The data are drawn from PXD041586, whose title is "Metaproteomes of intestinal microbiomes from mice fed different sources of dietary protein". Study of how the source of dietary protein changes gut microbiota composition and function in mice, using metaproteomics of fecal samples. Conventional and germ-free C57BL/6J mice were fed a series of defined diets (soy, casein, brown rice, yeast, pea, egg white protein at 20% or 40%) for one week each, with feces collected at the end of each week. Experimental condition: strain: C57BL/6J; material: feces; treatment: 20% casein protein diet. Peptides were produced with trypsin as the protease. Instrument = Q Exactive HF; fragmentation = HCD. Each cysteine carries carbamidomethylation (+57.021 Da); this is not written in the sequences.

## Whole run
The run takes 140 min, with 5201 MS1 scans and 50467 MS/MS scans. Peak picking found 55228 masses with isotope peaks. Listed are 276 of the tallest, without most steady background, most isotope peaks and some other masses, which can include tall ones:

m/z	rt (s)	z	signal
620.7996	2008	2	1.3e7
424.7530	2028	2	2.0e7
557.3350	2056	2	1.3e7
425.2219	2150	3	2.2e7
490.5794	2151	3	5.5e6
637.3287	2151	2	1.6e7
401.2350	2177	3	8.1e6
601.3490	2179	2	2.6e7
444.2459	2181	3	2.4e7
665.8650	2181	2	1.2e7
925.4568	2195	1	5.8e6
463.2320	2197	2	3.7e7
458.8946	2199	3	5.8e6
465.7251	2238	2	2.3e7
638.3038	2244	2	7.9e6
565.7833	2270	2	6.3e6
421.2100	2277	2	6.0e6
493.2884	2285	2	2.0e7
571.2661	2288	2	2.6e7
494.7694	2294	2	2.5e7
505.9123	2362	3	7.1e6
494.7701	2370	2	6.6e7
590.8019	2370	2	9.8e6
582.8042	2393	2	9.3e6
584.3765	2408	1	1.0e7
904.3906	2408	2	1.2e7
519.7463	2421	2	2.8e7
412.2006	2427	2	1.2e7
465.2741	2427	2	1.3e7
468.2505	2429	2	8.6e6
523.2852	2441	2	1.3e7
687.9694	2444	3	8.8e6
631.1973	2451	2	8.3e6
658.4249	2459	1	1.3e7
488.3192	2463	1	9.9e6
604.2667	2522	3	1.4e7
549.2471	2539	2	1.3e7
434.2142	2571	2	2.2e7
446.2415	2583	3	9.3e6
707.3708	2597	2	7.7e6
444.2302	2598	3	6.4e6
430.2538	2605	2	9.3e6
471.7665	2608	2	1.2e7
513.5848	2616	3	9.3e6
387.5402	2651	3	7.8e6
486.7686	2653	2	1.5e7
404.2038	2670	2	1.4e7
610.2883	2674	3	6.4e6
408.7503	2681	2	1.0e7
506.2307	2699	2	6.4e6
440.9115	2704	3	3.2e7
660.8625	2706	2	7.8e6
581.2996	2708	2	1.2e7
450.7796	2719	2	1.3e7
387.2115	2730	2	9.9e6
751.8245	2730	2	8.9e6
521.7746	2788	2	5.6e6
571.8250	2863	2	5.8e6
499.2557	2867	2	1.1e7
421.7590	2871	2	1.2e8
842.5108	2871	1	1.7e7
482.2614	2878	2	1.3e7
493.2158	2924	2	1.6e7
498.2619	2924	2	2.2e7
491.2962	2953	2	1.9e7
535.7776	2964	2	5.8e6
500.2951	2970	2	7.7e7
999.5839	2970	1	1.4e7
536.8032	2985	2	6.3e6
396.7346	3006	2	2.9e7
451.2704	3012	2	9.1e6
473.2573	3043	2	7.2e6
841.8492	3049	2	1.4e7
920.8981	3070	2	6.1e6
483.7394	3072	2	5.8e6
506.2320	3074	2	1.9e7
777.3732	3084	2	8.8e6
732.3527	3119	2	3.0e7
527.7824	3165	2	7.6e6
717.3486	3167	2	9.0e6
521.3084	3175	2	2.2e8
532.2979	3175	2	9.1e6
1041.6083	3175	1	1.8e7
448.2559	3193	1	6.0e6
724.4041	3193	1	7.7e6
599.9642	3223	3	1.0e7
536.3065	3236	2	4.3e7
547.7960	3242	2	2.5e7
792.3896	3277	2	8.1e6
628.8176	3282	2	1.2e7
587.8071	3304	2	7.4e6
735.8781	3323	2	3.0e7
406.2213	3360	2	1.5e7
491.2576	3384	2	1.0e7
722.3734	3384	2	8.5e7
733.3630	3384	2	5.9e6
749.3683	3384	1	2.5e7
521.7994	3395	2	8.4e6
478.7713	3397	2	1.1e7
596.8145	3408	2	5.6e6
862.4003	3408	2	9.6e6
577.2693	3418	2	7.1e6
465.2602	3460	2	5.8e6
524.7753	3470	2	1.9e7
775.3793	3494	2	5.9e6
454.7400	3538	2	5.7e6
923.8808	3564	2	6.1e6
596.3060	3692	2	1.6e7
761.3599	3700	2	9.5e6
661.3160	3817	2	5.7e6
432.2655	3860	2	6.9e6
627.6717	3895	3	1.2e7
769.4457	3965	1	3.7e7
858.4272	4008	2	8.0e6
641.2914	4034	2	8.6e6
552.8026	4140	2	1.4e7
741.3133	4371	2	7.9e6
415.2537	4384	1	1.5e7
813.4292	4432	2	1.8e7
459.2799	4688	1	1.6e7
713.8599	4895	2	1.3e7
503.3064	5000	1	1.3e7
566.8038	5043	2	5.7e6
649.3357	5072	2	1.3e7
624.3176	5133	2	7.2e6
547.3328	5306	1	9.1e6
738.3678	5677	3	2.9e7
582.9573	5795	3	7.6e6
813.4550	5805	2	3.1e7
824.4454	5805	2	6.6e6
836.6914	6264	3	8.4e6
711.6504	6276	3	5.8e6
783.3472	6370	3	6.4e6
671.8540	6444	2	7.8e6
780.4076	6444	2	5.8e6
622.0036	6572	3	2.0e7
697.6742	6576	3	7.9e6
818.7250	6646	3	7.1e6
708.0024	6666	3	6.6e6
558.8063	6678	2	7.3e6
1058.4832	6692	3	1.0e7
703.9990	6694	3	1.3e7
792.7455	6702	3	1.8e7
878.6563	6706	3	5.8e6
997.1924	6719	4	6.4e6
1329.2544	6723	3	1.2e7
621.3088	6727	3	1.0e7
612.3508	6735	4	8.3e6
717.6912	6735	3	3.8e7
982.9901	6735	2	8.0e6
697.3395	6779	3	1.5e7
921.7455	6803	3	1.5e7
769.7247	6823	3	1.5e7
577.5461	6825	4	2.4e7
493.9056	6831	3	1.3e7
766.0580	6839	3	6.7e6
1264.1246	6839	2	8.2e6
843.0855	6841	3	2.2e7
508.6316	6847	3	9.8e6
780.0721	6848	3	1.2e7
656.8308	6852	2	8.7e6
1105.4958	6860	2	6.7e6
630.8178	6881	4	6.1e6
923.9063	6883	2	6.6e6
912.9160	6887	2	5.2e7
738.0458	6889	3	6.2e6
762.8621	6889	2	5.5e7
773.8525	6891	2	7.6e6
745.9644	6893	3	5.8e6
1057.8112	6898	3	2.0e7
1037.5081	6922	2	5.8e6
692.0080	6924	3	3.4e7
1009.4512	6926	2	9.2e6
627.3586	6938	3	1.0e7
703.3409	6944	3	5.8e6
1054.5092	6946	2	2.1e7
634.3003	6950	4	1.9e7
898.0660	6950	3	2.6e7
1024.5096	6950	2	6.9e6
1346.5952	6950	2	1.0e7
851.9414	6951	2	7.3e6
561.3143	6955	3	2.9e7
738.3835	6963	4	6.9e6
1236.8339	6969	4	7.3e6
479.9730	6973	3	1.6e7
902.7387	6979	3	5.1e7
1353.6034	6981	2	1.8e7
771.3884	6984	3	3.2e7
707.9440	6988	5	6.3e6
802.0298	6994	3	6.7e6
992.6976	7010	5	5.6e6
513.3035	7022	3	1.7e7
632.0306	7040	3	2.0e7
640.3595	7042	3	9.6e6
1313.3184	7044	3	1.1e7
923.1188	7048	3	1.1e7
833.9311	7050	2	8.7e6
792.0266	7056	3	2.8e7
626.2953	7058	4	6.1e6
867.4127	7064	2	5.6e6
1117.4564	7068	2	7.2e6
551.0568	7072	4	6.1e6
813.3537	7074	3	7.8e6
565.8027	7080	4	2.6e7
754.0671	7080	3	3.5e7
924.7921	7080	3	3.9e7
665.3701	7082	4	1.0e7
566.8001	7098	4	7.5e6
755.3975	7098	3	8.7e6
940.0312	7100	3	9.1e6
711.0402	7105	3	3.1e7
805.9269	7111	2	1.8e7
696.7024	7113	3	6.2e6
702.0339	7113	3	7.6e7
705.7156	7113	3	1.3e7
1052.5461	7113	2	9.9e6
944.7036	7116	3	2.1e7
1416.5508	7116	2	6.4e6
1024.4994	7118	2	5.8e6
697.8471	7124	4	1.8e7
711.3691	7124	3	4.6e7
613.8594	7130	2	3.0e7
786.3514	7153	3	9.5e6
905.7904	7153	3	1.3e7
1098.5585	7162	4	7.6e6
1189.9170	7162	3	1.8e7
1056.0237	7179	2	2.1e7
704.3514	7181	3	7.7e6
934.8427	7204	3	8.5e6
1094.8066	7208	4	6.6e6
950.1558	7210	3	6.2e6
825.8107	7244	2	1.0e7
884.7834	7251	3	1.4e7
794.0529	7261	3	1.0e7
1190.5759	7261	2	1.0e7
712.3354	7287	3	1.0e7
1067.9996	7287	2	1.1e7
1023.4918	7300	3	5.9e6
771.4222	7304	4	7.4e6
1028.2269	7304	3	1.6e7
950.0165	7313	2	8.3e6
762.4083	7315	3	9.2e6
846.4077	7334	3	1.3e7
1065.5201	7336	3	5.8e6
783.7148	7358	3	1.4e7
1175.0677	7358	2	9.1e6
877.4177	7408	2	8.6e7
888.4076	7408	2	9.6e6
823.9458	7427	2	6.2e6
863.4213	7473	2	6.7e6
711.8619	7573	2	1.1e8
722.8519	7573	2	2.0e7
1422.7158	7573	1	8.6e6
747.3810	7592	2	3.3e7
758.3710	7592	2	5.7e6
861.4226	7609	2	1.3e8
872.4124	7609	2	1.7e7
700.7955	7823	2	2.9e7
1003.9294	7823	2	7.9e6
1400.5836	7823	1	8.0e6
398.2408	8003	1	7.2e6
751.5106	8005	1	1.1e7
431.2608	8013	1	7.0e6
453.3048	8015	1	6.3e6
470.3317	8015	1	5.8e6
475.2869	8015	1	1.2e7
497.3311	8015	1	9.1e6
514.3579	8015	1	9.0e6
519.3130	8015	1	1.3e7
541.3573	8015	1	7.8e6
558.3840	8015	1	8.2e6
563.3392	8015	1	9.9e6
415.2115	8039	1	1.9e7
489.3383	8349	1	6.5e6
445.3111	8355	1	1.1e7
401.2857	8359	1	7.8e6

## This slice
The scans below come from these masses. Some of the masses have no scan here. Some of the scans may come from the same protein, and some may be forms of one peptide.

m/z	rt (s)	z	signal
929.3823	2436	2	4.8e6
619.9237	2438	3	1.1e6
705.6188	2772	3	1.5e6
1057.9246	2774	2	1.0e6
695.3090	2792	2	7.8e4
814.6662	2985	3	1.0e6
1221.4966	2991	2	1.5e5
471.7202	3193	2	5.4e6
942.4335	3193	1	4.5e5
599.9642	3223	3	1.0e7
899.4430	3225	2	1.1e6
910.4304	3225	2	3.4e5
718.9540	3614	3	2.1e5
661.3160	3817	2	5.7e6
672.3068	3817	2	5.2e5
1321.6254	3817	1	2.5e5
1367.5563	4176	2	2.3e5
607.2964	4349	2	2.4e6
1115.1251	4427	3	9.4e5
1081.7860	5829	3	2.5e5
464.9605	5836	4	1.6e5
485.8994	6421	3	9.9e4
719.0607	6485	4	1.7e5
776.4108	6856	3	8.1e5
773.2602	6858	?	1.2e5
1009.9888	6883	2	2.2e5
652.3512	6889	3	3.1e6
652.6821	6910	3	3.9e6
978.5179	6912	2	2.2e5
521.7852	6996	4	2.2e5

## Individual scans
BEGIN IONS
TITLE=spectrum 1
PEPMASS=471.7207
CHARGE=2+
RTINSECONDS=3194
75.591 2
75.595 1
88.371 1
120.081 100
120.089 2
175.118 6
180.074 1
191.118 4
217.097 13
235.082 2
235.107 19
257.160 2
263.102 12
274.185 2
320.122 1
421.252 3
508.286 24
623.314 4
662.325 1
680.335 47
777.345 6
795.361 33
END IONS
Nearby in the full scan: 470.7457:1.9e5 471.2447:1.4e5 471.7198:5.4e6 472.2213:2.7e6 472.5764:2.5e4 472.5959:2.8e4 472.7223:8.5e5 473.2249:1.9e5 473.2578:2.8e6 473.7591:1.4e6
Assignment: FDGDSFVR
Probability: 0.99
Annotated peaks: 120.081 is imm F, 680.335 is y6, 795.361 is y7, 508.286 is y4, 235.107 is a2, 263.102 is b2, 175.118 is y1, 777.345 is y7-H2O, 623.314 is y5, 421.252 is y3, 274.185 is y2, 257.160 is y2-NH3, 662.325 is y6-H2O, 320.122 is b3

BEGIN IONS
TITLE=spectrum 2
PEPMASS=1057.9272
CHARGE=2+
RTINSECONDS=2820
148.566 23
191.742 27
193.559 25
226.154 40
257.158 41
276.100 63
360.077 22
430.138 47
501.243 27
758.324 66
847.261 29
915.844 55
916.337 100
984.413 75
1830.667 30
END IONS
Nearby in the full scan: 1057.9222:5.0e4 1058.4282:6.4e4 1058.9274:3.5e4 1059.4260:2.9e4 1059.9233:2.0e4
Assignment: VGGAPGCDQCEPEPCPKPC
Probability: 0.90
Annotated peaks: 916.337 is y15^2+ iso1, 984.413 is y8, 758.324 is y6, 276.100 is y2, 915.844 is y15^2+, 226.154 is int PK, 1830.667 is y15, 501.243 is y4

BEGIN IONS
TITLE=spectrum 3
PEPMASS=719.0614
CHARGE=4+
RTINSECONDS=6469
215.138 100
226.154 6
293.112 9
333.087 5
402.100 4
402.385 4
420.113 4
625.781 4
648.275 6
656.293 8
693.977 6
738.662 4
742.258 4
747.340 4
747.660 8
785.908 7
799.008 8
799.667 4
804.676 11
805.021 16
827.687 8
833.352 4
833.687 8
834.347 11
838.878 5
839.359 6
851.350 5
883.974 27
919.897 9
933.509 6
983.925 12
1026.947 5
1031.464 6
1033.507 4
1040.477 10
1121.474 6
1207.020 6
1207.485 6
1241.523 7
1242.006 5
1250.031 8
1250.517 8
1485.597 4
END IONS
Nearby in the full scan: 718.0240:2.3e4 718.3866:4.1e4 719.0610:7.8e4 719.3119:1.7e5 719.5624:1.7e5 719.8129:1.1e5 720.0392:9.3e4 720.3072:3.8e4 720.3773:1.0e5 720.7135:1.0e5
Assignment: KPDFCPLQCPAHSHYQLCGDSCPV
Probability: 0.85
Annotated peaks: 215.138 is y2, 983.925 is b16^2+, 804.676 is b20^3+, 1040.477 is b17^2+, 919.897 is b15^2+, 1250.031 is b21^2+, 656.293 is b16^3+, 833.687 is b21^3+, 1241.523 is b21-NH3^2+, 648.275 is b5, 226.154 is b2, 693.977 is b17^3+, 1031.464 is b17-H2O^2+, 333.087 is int CGD, 747.340 is b18^3+, 420.113 is int CGDS

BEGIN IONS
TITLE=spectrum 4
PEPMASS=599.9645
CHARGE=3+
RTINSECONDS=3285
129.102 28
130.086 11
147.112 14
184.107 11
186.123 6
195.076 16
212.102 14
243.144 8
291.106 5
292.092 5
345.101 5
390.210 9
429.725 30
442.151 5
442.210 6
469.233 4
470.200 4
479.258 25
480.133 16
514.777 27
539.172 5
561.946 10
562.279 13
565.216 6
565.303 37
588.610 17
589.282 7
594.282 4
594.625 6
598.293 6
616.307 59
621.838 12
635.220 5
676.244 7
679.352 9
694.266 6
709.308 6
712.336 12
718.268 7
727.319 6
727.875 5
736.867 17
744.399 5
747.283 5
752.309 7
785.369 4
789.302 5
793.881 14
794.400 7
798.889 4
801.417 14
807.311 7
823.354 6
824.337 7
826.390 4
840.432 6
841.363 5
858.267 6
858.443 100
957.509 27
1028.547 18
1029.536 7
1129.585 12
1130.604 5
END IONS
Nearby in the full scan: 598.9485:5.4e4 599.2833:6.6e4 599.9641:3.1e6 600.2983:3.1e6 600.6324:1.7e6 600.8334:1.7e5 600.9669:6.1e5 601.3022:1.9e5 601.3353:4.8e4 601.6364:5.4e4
Assignment: NPNDDLTAVGGKPEGWK
Probability: 0.99
Annotated peaks: 858.443 is y8, 616.307 is y5, 565.303 is y11^2+, 429.725 is y8^2+, 129.102 is y1-H2O, 957.509 is y9, 514.777 is y10^2+, 479.258 is y9^2+, 1028.547 is y10, 736.867 is y14^2+, 195.076 is b2-NH3, 793.881 is y15^2+, 801.417 is y7, 147.112 is y1, 212.102 is b2, 562.279 is y16^3+ iso1, 621.838 is y12^2+, 1129.585 is y11, 130.086 is y1-NH3, 184.107 is a2, 561.946 is y16^3+, 679.352 is y13^2+, 390.210 is y3, 243.144 is int GGK, 752.309 is b7-H2O, 824.337 is b8-NH3, 186.123 is int GK, 840.432 is y8-H2O, 598.293 is y5-H2O, 823.354 is b8-H2O, 744.399 is y6, 539.172 is b5-NH3, 442.151 is int PNDD, 345.101 is int NDD, 841.363 is b8, 470.200 is int PEGW, 785.369 is y15-NH3^2+, 594.282 is parent-NH3^3+, 826.390 is b16^2+

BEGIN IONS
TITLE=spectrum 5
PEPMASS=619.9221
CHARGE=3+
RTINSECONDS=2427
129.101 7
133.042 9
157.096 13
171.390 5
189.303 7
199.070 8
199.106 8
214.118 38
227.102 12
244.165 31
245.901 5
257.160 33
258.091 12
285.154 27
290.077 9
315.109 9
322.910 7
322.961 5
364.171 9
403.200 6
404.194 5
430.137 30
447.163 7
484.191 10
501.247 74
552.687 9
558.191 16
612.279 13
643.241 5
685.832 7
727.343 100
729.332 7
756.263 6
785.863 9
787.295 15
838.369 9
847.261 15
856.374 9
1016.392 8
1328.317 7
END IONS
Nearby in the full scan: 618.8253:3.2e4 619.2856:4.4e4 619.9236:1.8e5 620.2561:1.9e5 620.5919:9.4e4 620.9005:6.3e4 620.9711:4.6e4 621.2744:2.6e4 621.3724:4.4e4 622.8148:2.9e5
Assignment: VGGAPGCDQCEPEPCPK
Probability: 0.99
Annotated peaks: 727.343 is y6, 501.247 is y4, 214.118 is b3, 257.160 is a4, 244.165 is y2, 430.137 is int PGCD, 285.154 is b4, 558.191 is int PGCDQ, 787.295 is y13^2+, 157.096 is b2, 612.279 is y5-H2O, 258.091 is int PC, 227.102 is int EP, 838.369 is y7-H2O, 364.171 is y6^2+, 315.109 is int PGC, 290.077 is int CE, 856.374 is y7, 133.042 is imm C(cam), 199.106 is int EP-CO, 129.101 is a2, 404.194 is y3

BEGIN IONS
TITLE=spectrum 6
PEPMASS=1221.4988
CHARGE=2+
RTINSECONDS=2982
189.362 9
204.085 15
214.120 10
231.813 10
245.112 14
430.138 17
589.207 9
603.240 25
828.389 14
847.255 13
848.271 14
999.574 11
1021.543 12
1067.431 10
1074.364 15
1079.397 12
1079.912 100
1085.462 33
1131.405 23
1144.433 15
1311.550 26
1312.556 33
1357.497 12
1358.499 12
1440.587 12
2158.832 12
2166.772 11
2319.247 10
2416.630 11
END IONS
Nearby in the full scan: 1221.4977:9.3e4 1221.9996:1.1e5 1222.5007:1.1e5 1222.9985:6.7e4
Relative to scan 2, the neutral mass is about 327.14 Da heavier. Shifted by that mass, divided by the ion's charge: that scan's y2 to 603.240 (y5 here), y4 to 828.389 (y7 here), y6 to 1085.462 (y9 here), y8 to 1311.550 (y11 here), y15^2+ to 1079.397 (y18^2+ here).
Assignment: VGGAPGCDQCEPEPCPKPCTPE
Probability: 0.90
Annotated peaks: 1085.462 is y9, 1312.556 is y11 iso1, 1311.550 is y11, 603.240 is y5, 1131.405 is b11, 828.389 is y7, 245.112 is y2, 1079.397 is y18^2+, 1358.499 is b13 iso1, 1357.497 is b13, 1440.587 is y12, 1067.431 is y9-H2O, 214.120 is b3

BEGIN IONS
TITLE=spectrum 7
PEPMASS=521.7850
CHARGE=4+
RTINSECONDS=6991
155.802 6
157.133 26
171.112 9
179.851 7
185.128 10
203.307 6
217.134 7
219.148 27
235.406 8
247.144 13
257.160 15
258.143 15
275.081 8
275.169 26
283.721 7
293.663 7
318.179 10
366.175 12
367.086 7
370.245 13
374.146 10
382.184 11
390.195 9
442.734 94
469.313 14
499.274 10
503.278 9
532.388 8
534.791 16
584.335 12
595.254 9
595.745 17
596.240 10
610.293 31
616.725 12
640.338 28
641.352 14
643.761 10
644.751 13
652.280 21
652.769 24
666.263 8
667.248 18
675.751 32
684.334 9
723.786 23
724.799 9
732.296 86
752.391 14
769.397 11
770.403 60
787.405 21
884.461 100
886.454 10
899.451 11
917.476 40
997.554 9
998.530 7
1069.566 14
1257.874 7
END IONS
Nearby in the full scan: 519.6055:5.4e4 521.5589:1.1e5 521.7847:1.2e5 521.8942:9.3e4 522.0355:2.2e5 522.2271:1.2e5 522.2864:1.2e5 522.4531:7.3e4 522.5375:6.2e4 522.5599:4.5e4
Assignment: KLQVN(+0.98)GEFVALPFHLDQK
Probability: 0.98
Annotated peaks: 884.461 is y7, 442.734 is y7^2+, 770.403 is b7, 917.476 is b8, 610.293 is int PFHLD, 640.338 is y5, 219.148 is int FV-CO, 275.169 is y2, 157.133 is int AL-CO, 787.405 is y6, 534.791 is y9^2+, 257.160 is y2-H2O, 258.143 is y2-NH3, 469.313 is b4, 641.352 is b6, 1069.566 is b10-H2O, 752.391 is b7-H2O, 370.245 is b3, 247.144 is int FV, 366.175 is int HLD, 584.335 is b5, 769.397 is y6-H2O, 899.451 is b8-H2O, 382.184 is int PFH, 318.179 is int FVA, 185.128 is int AL, 499.274 is y8^2+, 503.278 is y4, 997.554 is y8, 171.112 is int VA, 390.195 is y3, 998.530 is b9-H2O

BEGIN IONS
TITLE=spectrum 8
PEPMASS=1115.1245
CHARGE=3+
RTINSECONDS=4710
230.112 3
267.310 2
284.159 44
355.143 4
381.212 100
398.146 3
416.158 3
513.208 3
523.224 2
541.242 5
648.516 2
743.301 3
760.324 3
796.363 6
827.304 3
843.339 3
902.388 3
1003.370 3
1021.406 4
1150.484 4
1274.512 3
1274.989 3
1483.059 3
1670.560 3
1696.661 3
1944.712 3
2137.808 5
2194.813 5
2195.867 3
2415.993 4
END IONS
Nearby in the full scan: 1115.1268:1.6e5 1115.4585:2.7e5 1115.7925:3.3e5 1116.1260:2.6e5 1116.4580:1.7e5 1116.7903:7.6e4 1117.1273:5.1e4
Assignment: TQAGCEITCPDNSHYELCGPPCPASCPPPA
Probability: 0.90
Annotated peaks: 381.212 is y4, 284.159 is y3, 796.363 is y8, 541.242 is y5, 1021.406 is b9, 355.143 is int PPC, 1150.484 is y11, 1274.512 is b22^2+, 743.301 is b7-NH3, 416.158 is int CPAS, 230.112 is b2, 513.208 is int PCPAS, 760.324 is b7

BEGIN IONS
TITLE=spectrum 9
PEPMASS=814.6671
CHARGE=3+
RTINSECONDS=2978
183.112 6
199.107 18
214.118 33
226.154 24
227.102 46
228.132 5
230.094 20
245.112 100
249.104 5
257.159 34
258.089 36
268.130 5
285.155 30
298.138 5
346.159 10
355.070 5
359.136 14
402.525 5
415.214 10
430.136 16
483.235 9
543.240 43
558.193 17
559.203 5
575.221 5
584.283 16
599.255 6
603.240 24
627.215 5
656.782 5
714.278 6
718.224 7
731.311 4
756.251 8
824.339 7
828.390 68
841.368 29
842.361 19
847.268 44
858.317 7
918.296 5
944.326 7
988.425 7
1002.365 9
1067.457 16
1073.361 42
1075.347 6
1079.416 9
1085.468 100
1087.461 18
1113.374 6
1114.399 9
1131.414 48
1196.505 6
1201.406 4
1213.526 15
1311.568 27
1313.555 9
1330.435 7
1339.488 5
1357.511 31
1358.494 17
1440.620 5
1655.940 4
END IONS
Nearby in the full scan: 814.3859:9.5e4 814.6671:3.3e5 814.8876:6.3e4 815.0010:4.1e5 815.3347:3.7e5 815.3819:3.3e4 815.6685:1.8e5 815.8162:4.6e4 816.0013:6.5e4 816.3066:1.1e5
Same neutral mass as scan 6, in a different charge state and at about the same time. Recurring here: that scan's b11, b13, y2, y5, y7, y9, y11 and y18^2+.
Assignment: VGGAPGCDQCEPEPCPKPCTPE
Probability: 0.99
Annotated peaks: 245.112 is y2, 1085.468 is y9, 828.390 is y7, 1131.414 is b11, 227.102 is y2-H2O, 543.240 is y9^2+, 258.089 is int PC, 257.159 is a4, 214.118 is b3, 1357.511 is b13, 285.155 is b4, 1311.568 is y11, 226.154 is int PK, 603.240 is y5, 230.094 is int PC-CO, 199.107 is int TP, 558.193 is int PGCDQ, 584.283 is int PKPCT, 430.136 is int PGCD, 1067.457 is y9-H2O, 359.136 is int PCT, 346.159 is y3, 1002.365 is b10, 1114.399 is b11-NH3, 1079.416 is y18^2+, 483.235 is int PCPK, 988.425 is y8, 824.339 is b9-H2O, 718.224 is int PGCDQC, 1196.505 is y10-H2O, 714.278 is b8, 599.255 is b7, 1339.488 is b13-H2O, 1440.620 is y12

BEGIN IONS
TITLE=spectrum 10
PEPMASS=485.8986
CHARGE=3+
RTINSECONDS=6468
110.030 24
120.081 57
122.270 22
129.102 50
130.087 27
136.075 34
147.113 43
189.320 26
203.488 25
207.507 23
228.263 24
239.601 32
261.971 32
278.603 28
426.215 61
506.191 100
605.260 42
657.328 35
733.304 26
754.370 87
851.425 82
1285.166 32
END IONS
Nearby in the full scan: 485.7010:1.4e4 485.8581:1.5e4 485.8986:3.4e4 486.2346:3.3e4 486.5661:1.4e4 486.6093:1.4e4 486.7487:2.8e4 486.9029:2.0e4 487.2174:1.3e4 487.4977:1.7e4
Assignment: CHAHVPPESFFK
Probability: 0.90
Annotated peaks: 506.191 is b4, 754.370 is y6, 851.425 is y7, 426.215 is y7^2+, 120.081 is imm F, 129.102 is y1-H2O, 147.113 is y1, 605.260 is b5, 657.328 is y5, 130.087 is y1-NH3

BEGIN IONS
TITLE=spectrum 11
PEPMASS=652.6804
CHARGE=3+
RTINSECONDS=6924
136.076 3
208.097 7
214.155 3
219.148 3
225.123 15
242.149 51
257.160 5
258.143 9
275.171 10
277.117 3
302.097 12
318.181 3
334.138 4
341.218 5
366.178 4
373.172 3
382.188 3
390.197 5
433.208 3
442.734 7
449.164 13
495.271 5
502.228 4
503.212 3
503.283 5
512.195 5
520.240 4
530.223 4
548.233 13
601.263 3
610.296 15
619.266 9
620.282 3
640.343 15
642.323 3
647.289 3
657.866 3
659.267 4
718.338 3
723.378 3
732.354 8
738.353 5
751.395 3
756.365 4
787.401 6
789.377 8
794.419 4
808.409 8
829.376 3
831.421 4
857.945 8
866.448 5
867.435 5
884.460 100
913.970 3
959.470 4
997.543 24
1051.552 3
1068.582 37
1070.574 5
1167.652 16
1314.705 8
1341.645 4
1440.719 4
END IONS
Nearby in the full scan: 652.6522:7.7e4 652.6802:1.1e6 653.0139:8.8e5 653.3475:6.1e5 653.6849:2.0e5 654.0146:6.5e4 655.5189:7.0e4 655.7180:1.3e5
Against scan 7, this peptide measures about 128.09 Da lighter. Shared peaks include that scan's y2, y3, y4, y5, y6, y7, y7^2+ and y8. Moved by the same mass: scan 7's b3 to 242.149 (b2 here), b4 to 341.218 (b3 here), b8 to 789.377 (b7 here).
Assignment: LQVN(+0.98)GEFVALPFHLDQK
Probability: 0.85
Annotated peaks: 884.460 is y7, 242.149 is b2, 1068.582 is y9, 997.543 is y8, 1167.652 is y10, 225.123 is b2-NH3, 640.343 is y5, 610.296 is int PFHLD, 449.164 is int N(+0.98)GEF, 302.097 is int N(+0.98)GE, 275.171 is y2, 258.143 is y2-NH3, 857.945 is y15^2+, 789.377 is b7, 1314.705 is y11, 808.409 is y14^2+, 442.734 is y7^2+, 787.401 is y6, 503.283 is y4, 341.218 is b3, 738.353 is int PFHLDQ, 257.160 is y2-H2O, 495.271 is int LPFH, 866.448 is y7-H2O, 867.435 is y7-NH3, 390.197 is y3, 334.138 is int GEF, 366.178 is int HLD, 214.155 is a2, 277.117 is int EF, 657.866 is y11^2+, 318.181 is int FVA, 382.188 is int PFH, 373.172 is y3-NH3, 433.208 is int GEFV, 1051.552 is y9-NH3

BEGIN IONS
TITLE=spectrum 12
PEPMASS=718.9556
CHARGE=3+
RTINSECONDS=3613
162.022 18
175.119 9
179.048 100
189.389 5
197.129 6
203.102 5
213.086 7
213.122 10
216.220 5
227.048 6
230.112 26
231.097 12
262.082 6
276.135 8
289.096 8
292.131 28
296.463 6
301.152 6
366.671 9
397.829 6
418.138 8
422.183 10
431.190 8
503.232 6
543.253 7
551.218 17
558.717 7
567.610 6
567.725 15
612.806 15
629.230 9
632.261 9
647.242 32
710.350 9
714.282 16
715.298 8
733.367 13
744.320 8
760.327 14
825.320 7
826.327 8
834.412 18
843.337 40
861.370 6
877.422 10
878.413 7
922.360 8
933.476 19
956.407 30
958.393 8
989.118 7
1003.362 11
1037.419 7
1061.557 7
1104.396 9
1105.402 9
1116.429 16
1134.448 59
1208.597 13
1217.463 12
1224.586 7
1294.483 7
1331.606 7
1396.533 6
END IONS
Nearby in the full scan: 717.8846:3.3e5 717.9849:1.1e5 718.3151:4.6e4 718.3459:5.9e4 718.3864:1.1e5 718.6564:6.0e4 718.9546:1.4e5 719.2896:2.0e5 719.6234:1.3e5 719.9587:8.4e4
Assignment: TQAGCEITCPDNSHYELC
Probability: 0.99
Annotated peaks: 179.048 is y1, 1134.448 is y9, 647.242 is b6, 292.131 is y2, 230.112 is b2, 551.218 is int PDNSH, 1116.429 is y9-H2O, 714.282 is int PDNSHY, 567.725 is y9^2+, 760.327 is b7, 629.230 is b6-H2O, 289.096 is int AGC, 922.360 is y7, 418.138 is int AGCE, 213.086 is b2-NH3, 543.253 is int HYEL, 558.717 is y9-H2O^2+, 1294.483 is y10, 861.370 is b8, 301.152 is b3

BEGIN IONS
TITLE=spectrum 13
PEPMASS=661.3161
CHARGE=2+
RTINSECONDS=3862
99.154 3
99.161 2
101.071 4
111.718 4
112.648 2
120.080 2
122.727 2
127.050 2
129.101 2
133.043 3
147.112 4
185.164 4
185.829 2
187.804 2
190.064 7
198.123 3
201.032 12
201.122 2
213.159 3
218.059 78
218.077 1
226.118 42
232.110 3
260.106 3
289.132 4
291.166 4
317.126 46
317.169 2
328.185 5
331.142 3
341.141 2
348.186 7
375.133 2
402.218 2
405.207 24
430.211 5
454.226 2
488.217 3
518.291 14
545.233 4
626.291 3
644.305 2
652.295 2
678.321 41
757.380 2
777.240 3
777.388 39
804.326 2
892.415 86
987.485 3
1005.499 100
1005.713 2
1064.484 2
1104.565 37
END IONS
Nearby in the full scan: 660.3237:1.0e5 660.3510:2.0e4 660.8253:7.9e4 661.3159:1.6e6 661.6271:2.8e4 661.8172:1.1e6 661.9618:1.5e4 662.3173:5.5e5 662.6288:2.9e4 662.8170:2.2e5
Assignment: GCVLDVCLGGGSK
Probability: 0.99
Annotated peaks: 1005.499 is y10, 892.415 is y9, 218.059 is b2, 317.126 is b3, 678.321 is y7, 777.388 is y8, 1104.565 is y11, 405.207 is y5, 518.291 is y6, 348.186 is y4, 190.064 is a2, 430.211 is b4, 328.185 is int VLD, 289.132 is a3, 147.112 is y1, 545.233 is b5, 185.164 is int VL-CO, 291.166 is y3, 260.106 is int CV, 133.043 is imm C(cam), 987.485 is y10-H2O, 488.217 is int CVLD, 213.159 is int VL, 232.110 is int CV-CO, 331.142 is int CLG, 626.291 is b6-H2O, 644.305 is b6, 402.218 is a4, 129.101 is y1-H2O, 375.133 is int DVC

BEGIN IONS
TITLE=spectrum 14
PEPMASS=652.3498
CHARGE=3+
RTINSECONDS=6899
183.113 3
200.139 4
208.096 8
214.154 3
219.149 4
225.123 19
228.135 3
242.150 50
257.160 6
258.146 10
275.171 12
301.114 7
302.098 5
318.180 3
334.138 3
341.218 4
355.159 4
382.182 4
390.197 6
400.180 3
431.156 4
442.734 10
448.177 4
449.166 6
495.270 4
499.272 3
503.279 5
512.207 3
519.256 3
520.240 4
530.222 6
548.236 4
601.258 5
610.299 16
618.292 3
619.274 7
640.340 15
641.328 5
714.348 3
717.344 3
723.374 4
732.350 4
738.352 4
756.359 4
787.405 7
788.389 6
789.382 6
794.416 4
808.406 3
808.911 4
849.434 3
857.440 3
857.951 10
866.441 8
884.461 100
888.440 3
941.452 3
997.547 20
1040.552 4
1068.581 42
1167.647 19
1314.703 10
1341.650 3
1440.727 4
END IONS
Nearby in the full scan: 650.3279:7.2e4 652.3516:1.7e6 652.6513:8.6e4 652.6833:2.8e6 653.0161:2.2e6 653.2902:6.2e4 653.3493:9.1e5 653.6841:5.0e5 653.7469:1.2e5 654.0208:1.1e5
Relative to scan 11, the neutral mass is about 0.99 Da lighter. The peaks in common include that scan's y5, y6, y7, y7^2+, y8, y9, y10 and y11. Shifted by that mass, divided by the ion's charge: that scan's b7 to 788.389, y15^2+ to 857.440.
Assignment: LQVNGEFVALPFHLDQK
Probability: 0.99
Annotated peaks: 884.461 is y7, 242.150 is b2, 1068.581 is y9, 997.547 is y8, 225.123 is b2-NH3, 1167.647 is y10, 610.299 is int PFHLD, 640.340 is y5, 275.171 is y2, 442.734 is y7^2+, 1314.703 is y11, 258.146 is y2-NH3, 866.441 is y7-H2O, 301.114 is int NGE, 787.405 is y6, 788.389 is b7, 257.160 is y2-H2O, 390.197 is y3, 503.279 is y4, 641.328 is b6, 341.218 is b3, 495.270 is int LPFH, 738.352 is int PFHLDQ, 200.139 is int QV-CO, 334.138 is int GEF, 857.440 is y15^2+, 214.154 is a2, 318.180 is int FVA, 499.272 is y8^2+, 400.180 is int VNGE, 228.135 is int QV

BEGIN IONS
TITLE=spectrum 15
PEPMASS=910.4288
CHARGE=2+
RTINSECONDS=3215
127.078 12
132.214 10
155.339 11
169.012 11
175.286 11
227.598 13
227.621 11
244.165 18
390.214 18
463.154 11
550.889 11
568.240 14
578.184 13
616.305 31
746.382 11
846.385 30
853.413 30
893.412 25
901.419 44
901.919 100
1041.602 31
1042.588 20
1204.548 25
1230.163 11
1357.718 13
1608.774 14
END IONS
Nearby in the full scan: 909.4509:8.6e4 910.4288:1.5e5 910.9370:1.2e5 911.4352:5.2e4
Assignment: NPNDDLTAVGGKPEGWK and a sodium ion in place of a proton (+21.982 Da), position not fixed by the fragments
Probability: 0.40
Annotated peaks: 901.919 is parent-NH3^2+, 901.419 is parent-H2O^2+, 616.305 is y5, 853.413 is y16^2+, 1204.548 is b12, 390.214 is y3, 1608.774 is y15, 1357.718 is y13, 578.184 is b5, 463.154 is b4

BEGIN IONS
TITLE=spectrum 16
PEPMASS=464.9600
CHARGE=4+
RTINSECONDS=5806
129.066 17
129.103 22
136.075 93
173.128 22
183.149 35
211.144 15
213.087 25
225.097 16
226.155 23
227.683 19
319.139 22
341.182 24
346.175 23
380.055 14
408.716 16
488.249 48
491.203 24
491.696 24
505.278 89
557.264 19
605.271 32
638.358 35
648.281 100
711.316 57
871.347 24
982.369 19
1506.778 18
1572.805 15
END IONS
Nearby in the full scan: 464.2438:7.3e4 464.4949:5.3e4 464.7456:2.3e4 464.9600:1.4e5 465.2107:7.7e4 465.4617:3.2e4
Assignment: KPDFCPLQCPAHSHY
Probability: 0.99
Annotated peaks: 648.281 is b5, 136.075 is imm Y, 711.316 is y6, 488.249 is b4, 183.149 is int PL-CO, 605.271 is y10^2+, 213.087 is int PD, 871.347 is y7, 491.696 is y8-NH3^2+, 341.182 is b3, 491.203 is y8-H2O^2+, 226.155 is b2, 319.139 is y2, 982.369 is y8-NH3, 225.097 is int HS, 211.144 is int PL

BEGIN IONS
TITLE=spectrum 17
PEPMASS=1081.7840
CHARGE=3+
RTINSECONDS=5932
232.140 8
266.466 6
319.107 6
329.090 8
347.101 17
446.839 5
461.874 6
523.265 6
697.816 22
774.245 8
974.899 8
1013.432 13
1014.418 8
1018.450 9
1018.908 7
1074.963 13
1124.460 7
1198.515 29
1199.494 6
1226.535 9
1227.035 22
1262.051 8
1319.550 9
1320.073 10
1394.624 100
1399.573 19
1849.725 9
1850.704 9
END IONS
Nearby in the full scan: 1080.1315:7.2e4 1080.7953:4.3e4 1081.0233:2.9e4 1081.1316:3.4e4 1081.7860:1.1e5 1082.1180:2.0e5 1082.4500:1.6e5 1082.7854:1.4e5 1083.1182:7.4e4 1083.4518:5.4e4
Assignment: EGCVCDAGFVLSGDTCVPVGQCGCLYQGR + a sodium ion in place of a proton (+21.982 Da) (site open)
Probability: 0.40
Annotated peaks: 1394.624 is y12, 1198.515 is y10, 1227.035 is y22^2+ iso1, 697.816 is y12^2+, 1399.573 is y25^2+, 347.101 is b3, 1074.963 is y19^2+, 1013.432 is y8, 1319.550 is y24^2+, 1849.725 is b17, 1226.535 is y22^2+, 774.245 is b7-H2O, 329.090 is b3-H2O, 232.140 is y2, 974.899 is y17^2+, 1262.051 is y23^2+, 1124.460 is y9-NH3, 319.107 is a3, 523.265 is y4

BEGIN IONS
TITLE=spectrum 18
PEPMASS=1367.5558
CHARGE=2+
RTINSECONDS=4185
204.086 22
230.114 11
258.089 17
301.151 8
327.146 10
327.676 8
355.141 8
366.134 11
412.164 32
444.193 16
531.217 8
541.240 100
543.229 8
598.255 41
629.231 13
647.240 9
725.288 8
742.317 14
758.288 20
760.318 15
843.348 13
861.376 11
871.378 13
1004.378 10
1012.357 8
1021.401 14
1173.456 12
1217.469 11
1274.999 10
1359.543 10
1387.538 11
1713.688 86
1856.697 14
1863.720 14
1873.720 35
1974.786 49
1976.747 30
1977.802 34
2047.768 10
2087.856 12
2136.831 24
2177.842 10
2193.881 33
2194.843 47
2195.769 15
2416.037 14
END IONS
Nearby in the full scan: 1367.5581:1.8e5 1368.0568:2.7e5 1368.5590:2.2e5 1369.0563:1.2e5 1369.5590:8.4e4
Against scan 12, this peptide measures about 579.25 Da heavier. Shared peaks include scan 12's b2, b3, b6, b7 and b8. Moved by the same mass: that scan's y1 to 758.288 (y7 here), y2 to 871.378 (y8 here), y9 to 1713.688 (y15 here), y10 to 1873.720 (y16 here).
Assignment: TQAGCEITCPDNSHYELCGPPCPA
Probability: 0.90
Annotated peaks: 541.240 is y5, 1713.688 is y15, 1974.786 is y17, 598.255 is y6, 1873.720 is y16, 2193.881 is b19, 412.164 is int CGPP, 2136.831 is b18, 758.288 is y7, 258.089 is int CP, 444.193 is y4, 760.318 is b7, 1863.720 is b16, 1021.401 is b9, 742.317 is b7-H2O, 1856.697 is y16-NH3, 629.231 is b6-H2O, 871.378 is y8, 2087.856 is y18, 861.376 is b8, 230.114 is b2, 1217.469 is y21^2+, 1004.378 is b9-NH3, 647.240 is b6, 355.141 is int PPC, 301.151 is b3

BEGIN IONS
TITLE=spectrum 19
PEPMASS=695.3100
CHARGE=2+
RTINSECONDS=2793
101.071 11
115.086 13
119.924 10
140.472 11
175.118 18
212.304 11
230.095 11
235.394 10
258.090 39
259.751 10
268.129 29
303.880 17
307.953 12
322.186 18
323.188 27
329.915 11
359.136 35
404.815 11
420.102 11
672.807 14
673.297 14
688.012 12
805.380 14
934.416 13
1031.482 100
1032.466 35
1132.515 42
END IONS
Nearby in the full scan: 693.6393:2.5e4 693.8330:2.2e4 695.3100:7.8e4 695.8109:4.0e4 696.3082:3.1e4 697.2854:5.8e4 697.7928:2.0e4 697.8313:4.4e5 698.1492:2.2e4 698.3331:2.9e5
Assignment: PCTPEEQEPFR
Probability: 0.99
Annotated peaks: 1031.482 is y8, 1132.515 is y9, 258.090 is b2, 359.136 is b3, 322.186 is y2, 175.118 is y1, 805.380 is y6, 934.416 is y7, 230.095 is a2, 101.071 is imm Q

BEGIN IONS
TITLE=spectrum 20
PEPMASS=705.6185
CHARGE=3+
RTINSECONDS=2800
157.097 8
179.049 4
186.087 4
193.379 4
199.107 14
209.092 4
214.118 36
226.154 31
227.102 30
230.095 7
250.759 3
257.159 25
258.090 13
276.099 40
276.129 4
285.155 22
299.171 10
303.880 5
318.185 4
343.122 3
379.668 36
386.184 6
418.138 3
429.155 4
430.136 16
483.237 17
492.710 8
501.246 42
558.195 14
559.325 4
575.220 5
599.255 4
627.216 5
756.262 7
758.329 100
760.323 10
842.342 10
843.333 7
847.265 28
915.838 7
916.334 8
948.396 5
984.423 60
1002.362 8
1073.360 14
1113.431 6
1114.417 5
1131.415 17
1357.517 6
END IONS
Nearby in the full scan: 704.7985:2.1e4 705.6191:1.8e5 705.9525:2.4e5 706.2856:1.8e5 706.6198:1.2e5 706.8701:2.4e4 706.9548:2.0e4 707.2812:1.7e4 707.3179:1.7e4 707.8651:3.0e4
The same neutral mass as scan 2, at another charge and at about the same time. The peaks in common include scan 2's y2, y4, y6, y8 and y15^2+.
Assignment: VGGAPGCDQCEPEPCPKPC
Probability: 0.99
Annotated peaks: 758.329 is y6, 984.423 is y8, 501.246 is y4, 276.099 is y2, 214.118 is b3, 379.668 is y6^2+, 226.154 is int PK, 227.102 is int EP, 257.159 is a4, 285.155 is b4, 483.237 is y4-H2O, 1131.415 is b11, 430.136 is int PGCD, 558.195 is int PGCDQ, 199.107 is int EP-CO, 258.090 is y2-H2O, 842.342 is b9, 916.334 is y15^2+ iso1, 1002.362 is b10, 157.097 is b2, 492.710 is y8^2+, 915.838 is y15^2+, 1357.517 is b13, 386.184 is y3-H2O, 599.255 is b7, 179.049 is y1, 209.092 is int EP-H2O, 186.087 is int GGA, 418.138 is int QCE

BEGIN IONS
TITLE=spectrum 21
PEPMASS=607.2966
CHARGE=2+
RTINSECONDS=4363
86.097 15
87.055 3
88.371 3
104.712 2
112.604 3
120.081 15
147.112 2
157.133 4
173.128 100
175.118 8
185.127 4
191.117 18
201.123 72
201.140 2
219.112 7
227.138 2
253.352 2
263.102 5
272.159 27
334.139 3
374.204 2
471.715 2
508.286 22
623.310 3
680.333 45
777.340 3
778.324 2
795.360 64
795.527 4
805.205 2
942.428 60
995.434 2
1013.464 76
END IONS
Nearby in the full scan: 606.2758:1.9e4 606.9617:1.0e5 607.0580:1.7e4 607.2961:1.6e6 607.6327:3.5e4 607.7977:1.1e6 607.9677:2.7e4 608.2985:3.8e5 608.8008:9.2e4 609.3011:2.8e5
Relative to scan 1, this peptide measures about 271.15 Da heavier. The peaks in common include scan 1's y1, y4, y5, y6 and y7.
Assignment: SLAFDGDSFVR
Probability: 0.99
Annotated peaks: 173.128 is a2, 1013.464 is y9, 201.123 is b2, 795.360 is y7, 942.428 is y8, 680.333 is y6, 272.159 is b3, 508.286 is y4, 191.117 is int AF-CO, 86.097 is imm L/I, 120.081 is imm F, 175.118 is y1, 219.112 is int AF, 263.102 is int FD, 157.133 is int LA-CO, 185.127 is int LA, 334.139 is int AFD, 623.310 is y5, 471.715 is y8^2+

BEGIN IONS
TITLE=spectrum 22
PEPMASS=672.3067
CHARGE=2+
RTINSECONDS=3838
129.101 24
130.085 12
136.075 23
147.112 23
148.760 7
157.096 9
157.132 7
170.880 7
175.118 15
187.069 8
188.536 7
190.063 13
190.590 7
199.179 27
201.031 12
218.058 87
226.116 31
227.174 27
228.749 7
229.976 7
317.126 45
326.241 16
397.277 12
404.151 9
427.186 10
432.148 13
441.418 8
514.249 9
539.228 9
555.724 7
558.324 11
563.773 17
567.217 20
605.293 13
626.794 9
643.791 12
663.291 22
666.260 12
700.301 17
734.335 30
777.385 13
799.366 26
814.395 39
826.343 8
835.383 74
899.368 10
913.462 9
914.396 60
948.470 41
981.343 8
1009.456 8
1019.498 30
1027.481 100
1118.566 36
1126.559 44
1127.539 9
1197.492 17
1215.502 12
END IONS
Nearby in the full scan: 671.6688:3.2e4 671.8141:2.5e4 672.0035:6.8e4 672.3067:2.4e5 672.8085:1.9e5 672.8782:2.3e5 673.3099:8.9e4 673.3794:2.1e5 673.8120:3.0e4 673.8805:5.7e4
Relative to scan 13, this peptide measures about 21.98 Da heavier. Shared peaks include that scan's b2, b3, y1 and y8. Shifted by that mass: that scan's b5 to 567.217, y9 to 914.396, y10 to 1027.481, y11 to 1126.559.
Assignment: GCVLDVCLGGGSK and a sodium ion in place of a proton (+21.982 Da), position not fixed by the fragments
Probability: 0.90
Annotated peaks: 1027.481 is y10, 218.058 is b2, 914.396 is y9, 317.126 is b3, 1126.559 is y11, 129.101 is y1-H2O, 147.112 is y1, 663.291 is parent-H2O^2+, 567.217 is b5, 1197.492 is b12, 563.773 is y11^2+, 777.385 is y8, 190.063 is a2, 643.791 is y12^2+, 130.085 is y1-NH3, 514.249 is y10^2+, 1009.456 is y10-H2O

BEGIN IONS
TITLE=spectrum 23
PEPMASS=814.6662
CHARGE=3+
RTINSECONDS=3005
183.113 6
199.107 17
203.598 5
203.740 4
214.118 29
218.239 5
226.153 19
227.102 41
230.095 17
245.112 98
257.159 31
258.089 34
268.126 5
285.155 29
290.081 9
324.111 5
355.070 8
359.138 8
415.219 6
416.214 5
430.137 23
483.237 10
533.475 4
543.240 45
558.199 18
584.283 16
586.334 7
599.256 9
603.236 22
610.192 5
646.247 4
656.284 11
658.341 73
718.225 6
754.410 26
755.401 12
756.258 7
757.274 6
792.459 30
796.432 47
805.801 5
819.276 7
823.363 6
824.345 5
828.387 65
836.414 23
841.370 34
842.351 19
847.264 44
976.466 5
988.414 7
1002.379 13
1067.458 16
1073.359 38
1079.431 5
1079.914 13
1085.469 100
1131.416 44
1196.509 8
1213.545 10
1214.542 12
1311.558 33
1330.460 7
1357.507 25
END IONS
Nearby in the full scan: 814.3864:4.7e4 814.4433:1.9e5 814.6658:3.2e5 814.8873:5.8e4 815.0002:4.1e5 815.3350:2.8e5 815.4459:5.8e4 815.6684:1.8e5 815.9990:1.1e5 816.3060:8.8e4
Same precursor as scan 9 and at about the same time. Shared peaks include scan 9's y2, y5, y7, y8, y9, y9^2+, y11 and y18^2+.
Assignment: VGGAPGCDQCEPEPCPKPCTPE
Probability: 0.99
Annotated peaks: 1085.469 is y9, 245.112 is y2, 828.387 is y7, 543.240 is y9^2+, 1131.416 is b11, 227.102 is y2-H2O, 258.089 is int PC, 1311.558 is y11, 257.159 is a4, 285.155 is b4, 214.118 is b3, 1357.507 is b13, 430.137 is int PGCD, 603.236 is y5, 226.153 is int PK, 842.351 is b9, 558.199 is int PGCDQ, 230.095 is int PC-CO, 199.107 is int TP, 584.283 is int PKPCT, 1067.458 is y9-H2O, 1002.379 is b10, 656.284 is y11^2+, 483.237 is int PCPK, 599.256 is b7, 290.081 is int CE, 359.138 is int PCT, 1196.509 is y10-H2O, 988.414 is y8, 718.225 is int PGCDQC, 824.345 is b9-H2O, 1079.431 is y18^2+

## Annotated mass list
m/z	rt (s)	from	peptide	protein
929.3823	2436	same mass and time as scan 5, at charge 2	VGGAPGCDQCEPEPCPK	Fcgbp
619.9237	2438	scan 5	VGGAPGCDQCEPEPCPK	Fcgbp
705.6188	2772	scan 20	VGGAPGCDQCEPEPCPKPC	Fcgbp
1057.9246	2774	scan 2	VGGAPGCDQCEPEPCPKPC	Fcgbp
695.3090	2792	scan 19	PCTPEEQEPFR	Fcgbp
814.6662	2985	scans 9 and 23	VGGAPGCDQCEPEPCPKPCTPE	Fcgbp
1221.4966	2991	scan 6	VGGAPGCDQCEPEPCPKPCTPE	Fcgbp
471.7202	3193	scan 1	FDGDSFVR	Fcgbp
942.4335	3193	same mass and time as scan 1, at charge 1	FDGDSFVR	Fcgbp
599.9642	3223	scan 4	NPNDDLTAVGGKPEGWK	Fcgbp
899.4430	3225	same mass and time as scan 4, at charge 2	NPNDDLTAVGGKPEGWK	Fcgbp
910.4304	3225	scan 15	NPNDDLTAVGGKPEGWK + a sodium ion in place of a proton (+21.982 Da) (site open) (only a guess)	Fcgbp, if the peptide is right
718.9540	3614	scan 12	TQAGCEITCPDNSHYELC	Fcgbp
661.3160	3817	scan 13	GCVLDVCLGGGSK	Fcgbp
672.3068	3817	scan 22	GCVLDVCLGGGSK, carrying a sodium ion in place of a proton (+21.982 Da) at an undetermined site	Fcgbp
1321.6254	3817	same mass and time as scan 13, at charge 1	GCVLDVCLGGGSK	Fcgbp
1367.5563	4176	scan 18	TQAGCEITCPDNSHYELCGPPCPA	Fcgbp
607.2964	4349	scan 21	SLAFDGDSFVR	Fcgbp
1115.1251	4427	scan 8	TQAGCEITCPDNSHYELCGPPCPASCPPPA	Fcgbp
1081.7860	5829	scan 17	EGCVCDAGFVLSGDTCVPVGQCGCLYQGR with a sodium ion in place of a proton (+21.982 Da); the site is not settled (only a guess)	Fcgbp, if the peptide is right
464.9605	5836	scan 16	KPDFCPLQCPAHSHY	Fcgbp
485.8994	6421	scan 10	CHAHVPPESFFK	Fcgbp
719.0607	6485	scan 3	KPDFCPLQCPAHSHYQLCGDSCPV	Fcgbp
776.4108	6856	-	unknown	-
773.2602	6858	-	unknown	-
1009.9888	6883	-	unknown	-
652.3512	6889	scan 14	LQVNGEFVALPFHLDQK	Fcgbp
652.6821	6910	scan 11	LQVN(+0.98)GEFVALPFHLDQK	Fcgbp
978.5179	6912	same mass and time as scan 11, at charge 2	LQVN(+0.98)GEFVALPFHLDQK	Fcgbp
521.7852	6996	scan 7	KLQVN(+0.98)GEFVALPFHLDQK	Fcgbp

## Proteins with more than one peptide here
- Scans 1, 2, 3, 4, 5, 6, 7, 8, 9, 10, 11, 12, 13, 14, 16, 18, 19, 20, 21, 22 and 23: 16 peptides of Mucin-2 (Fcgbp, E9Q9C6, Mus musculus). These scans cover residues 1472-1496, 1522-1551, 1730-1747, 1766-1776, 1797-1841 and 1909-1932 of its 2583 residues. Scans 15 and 17 may belong here too.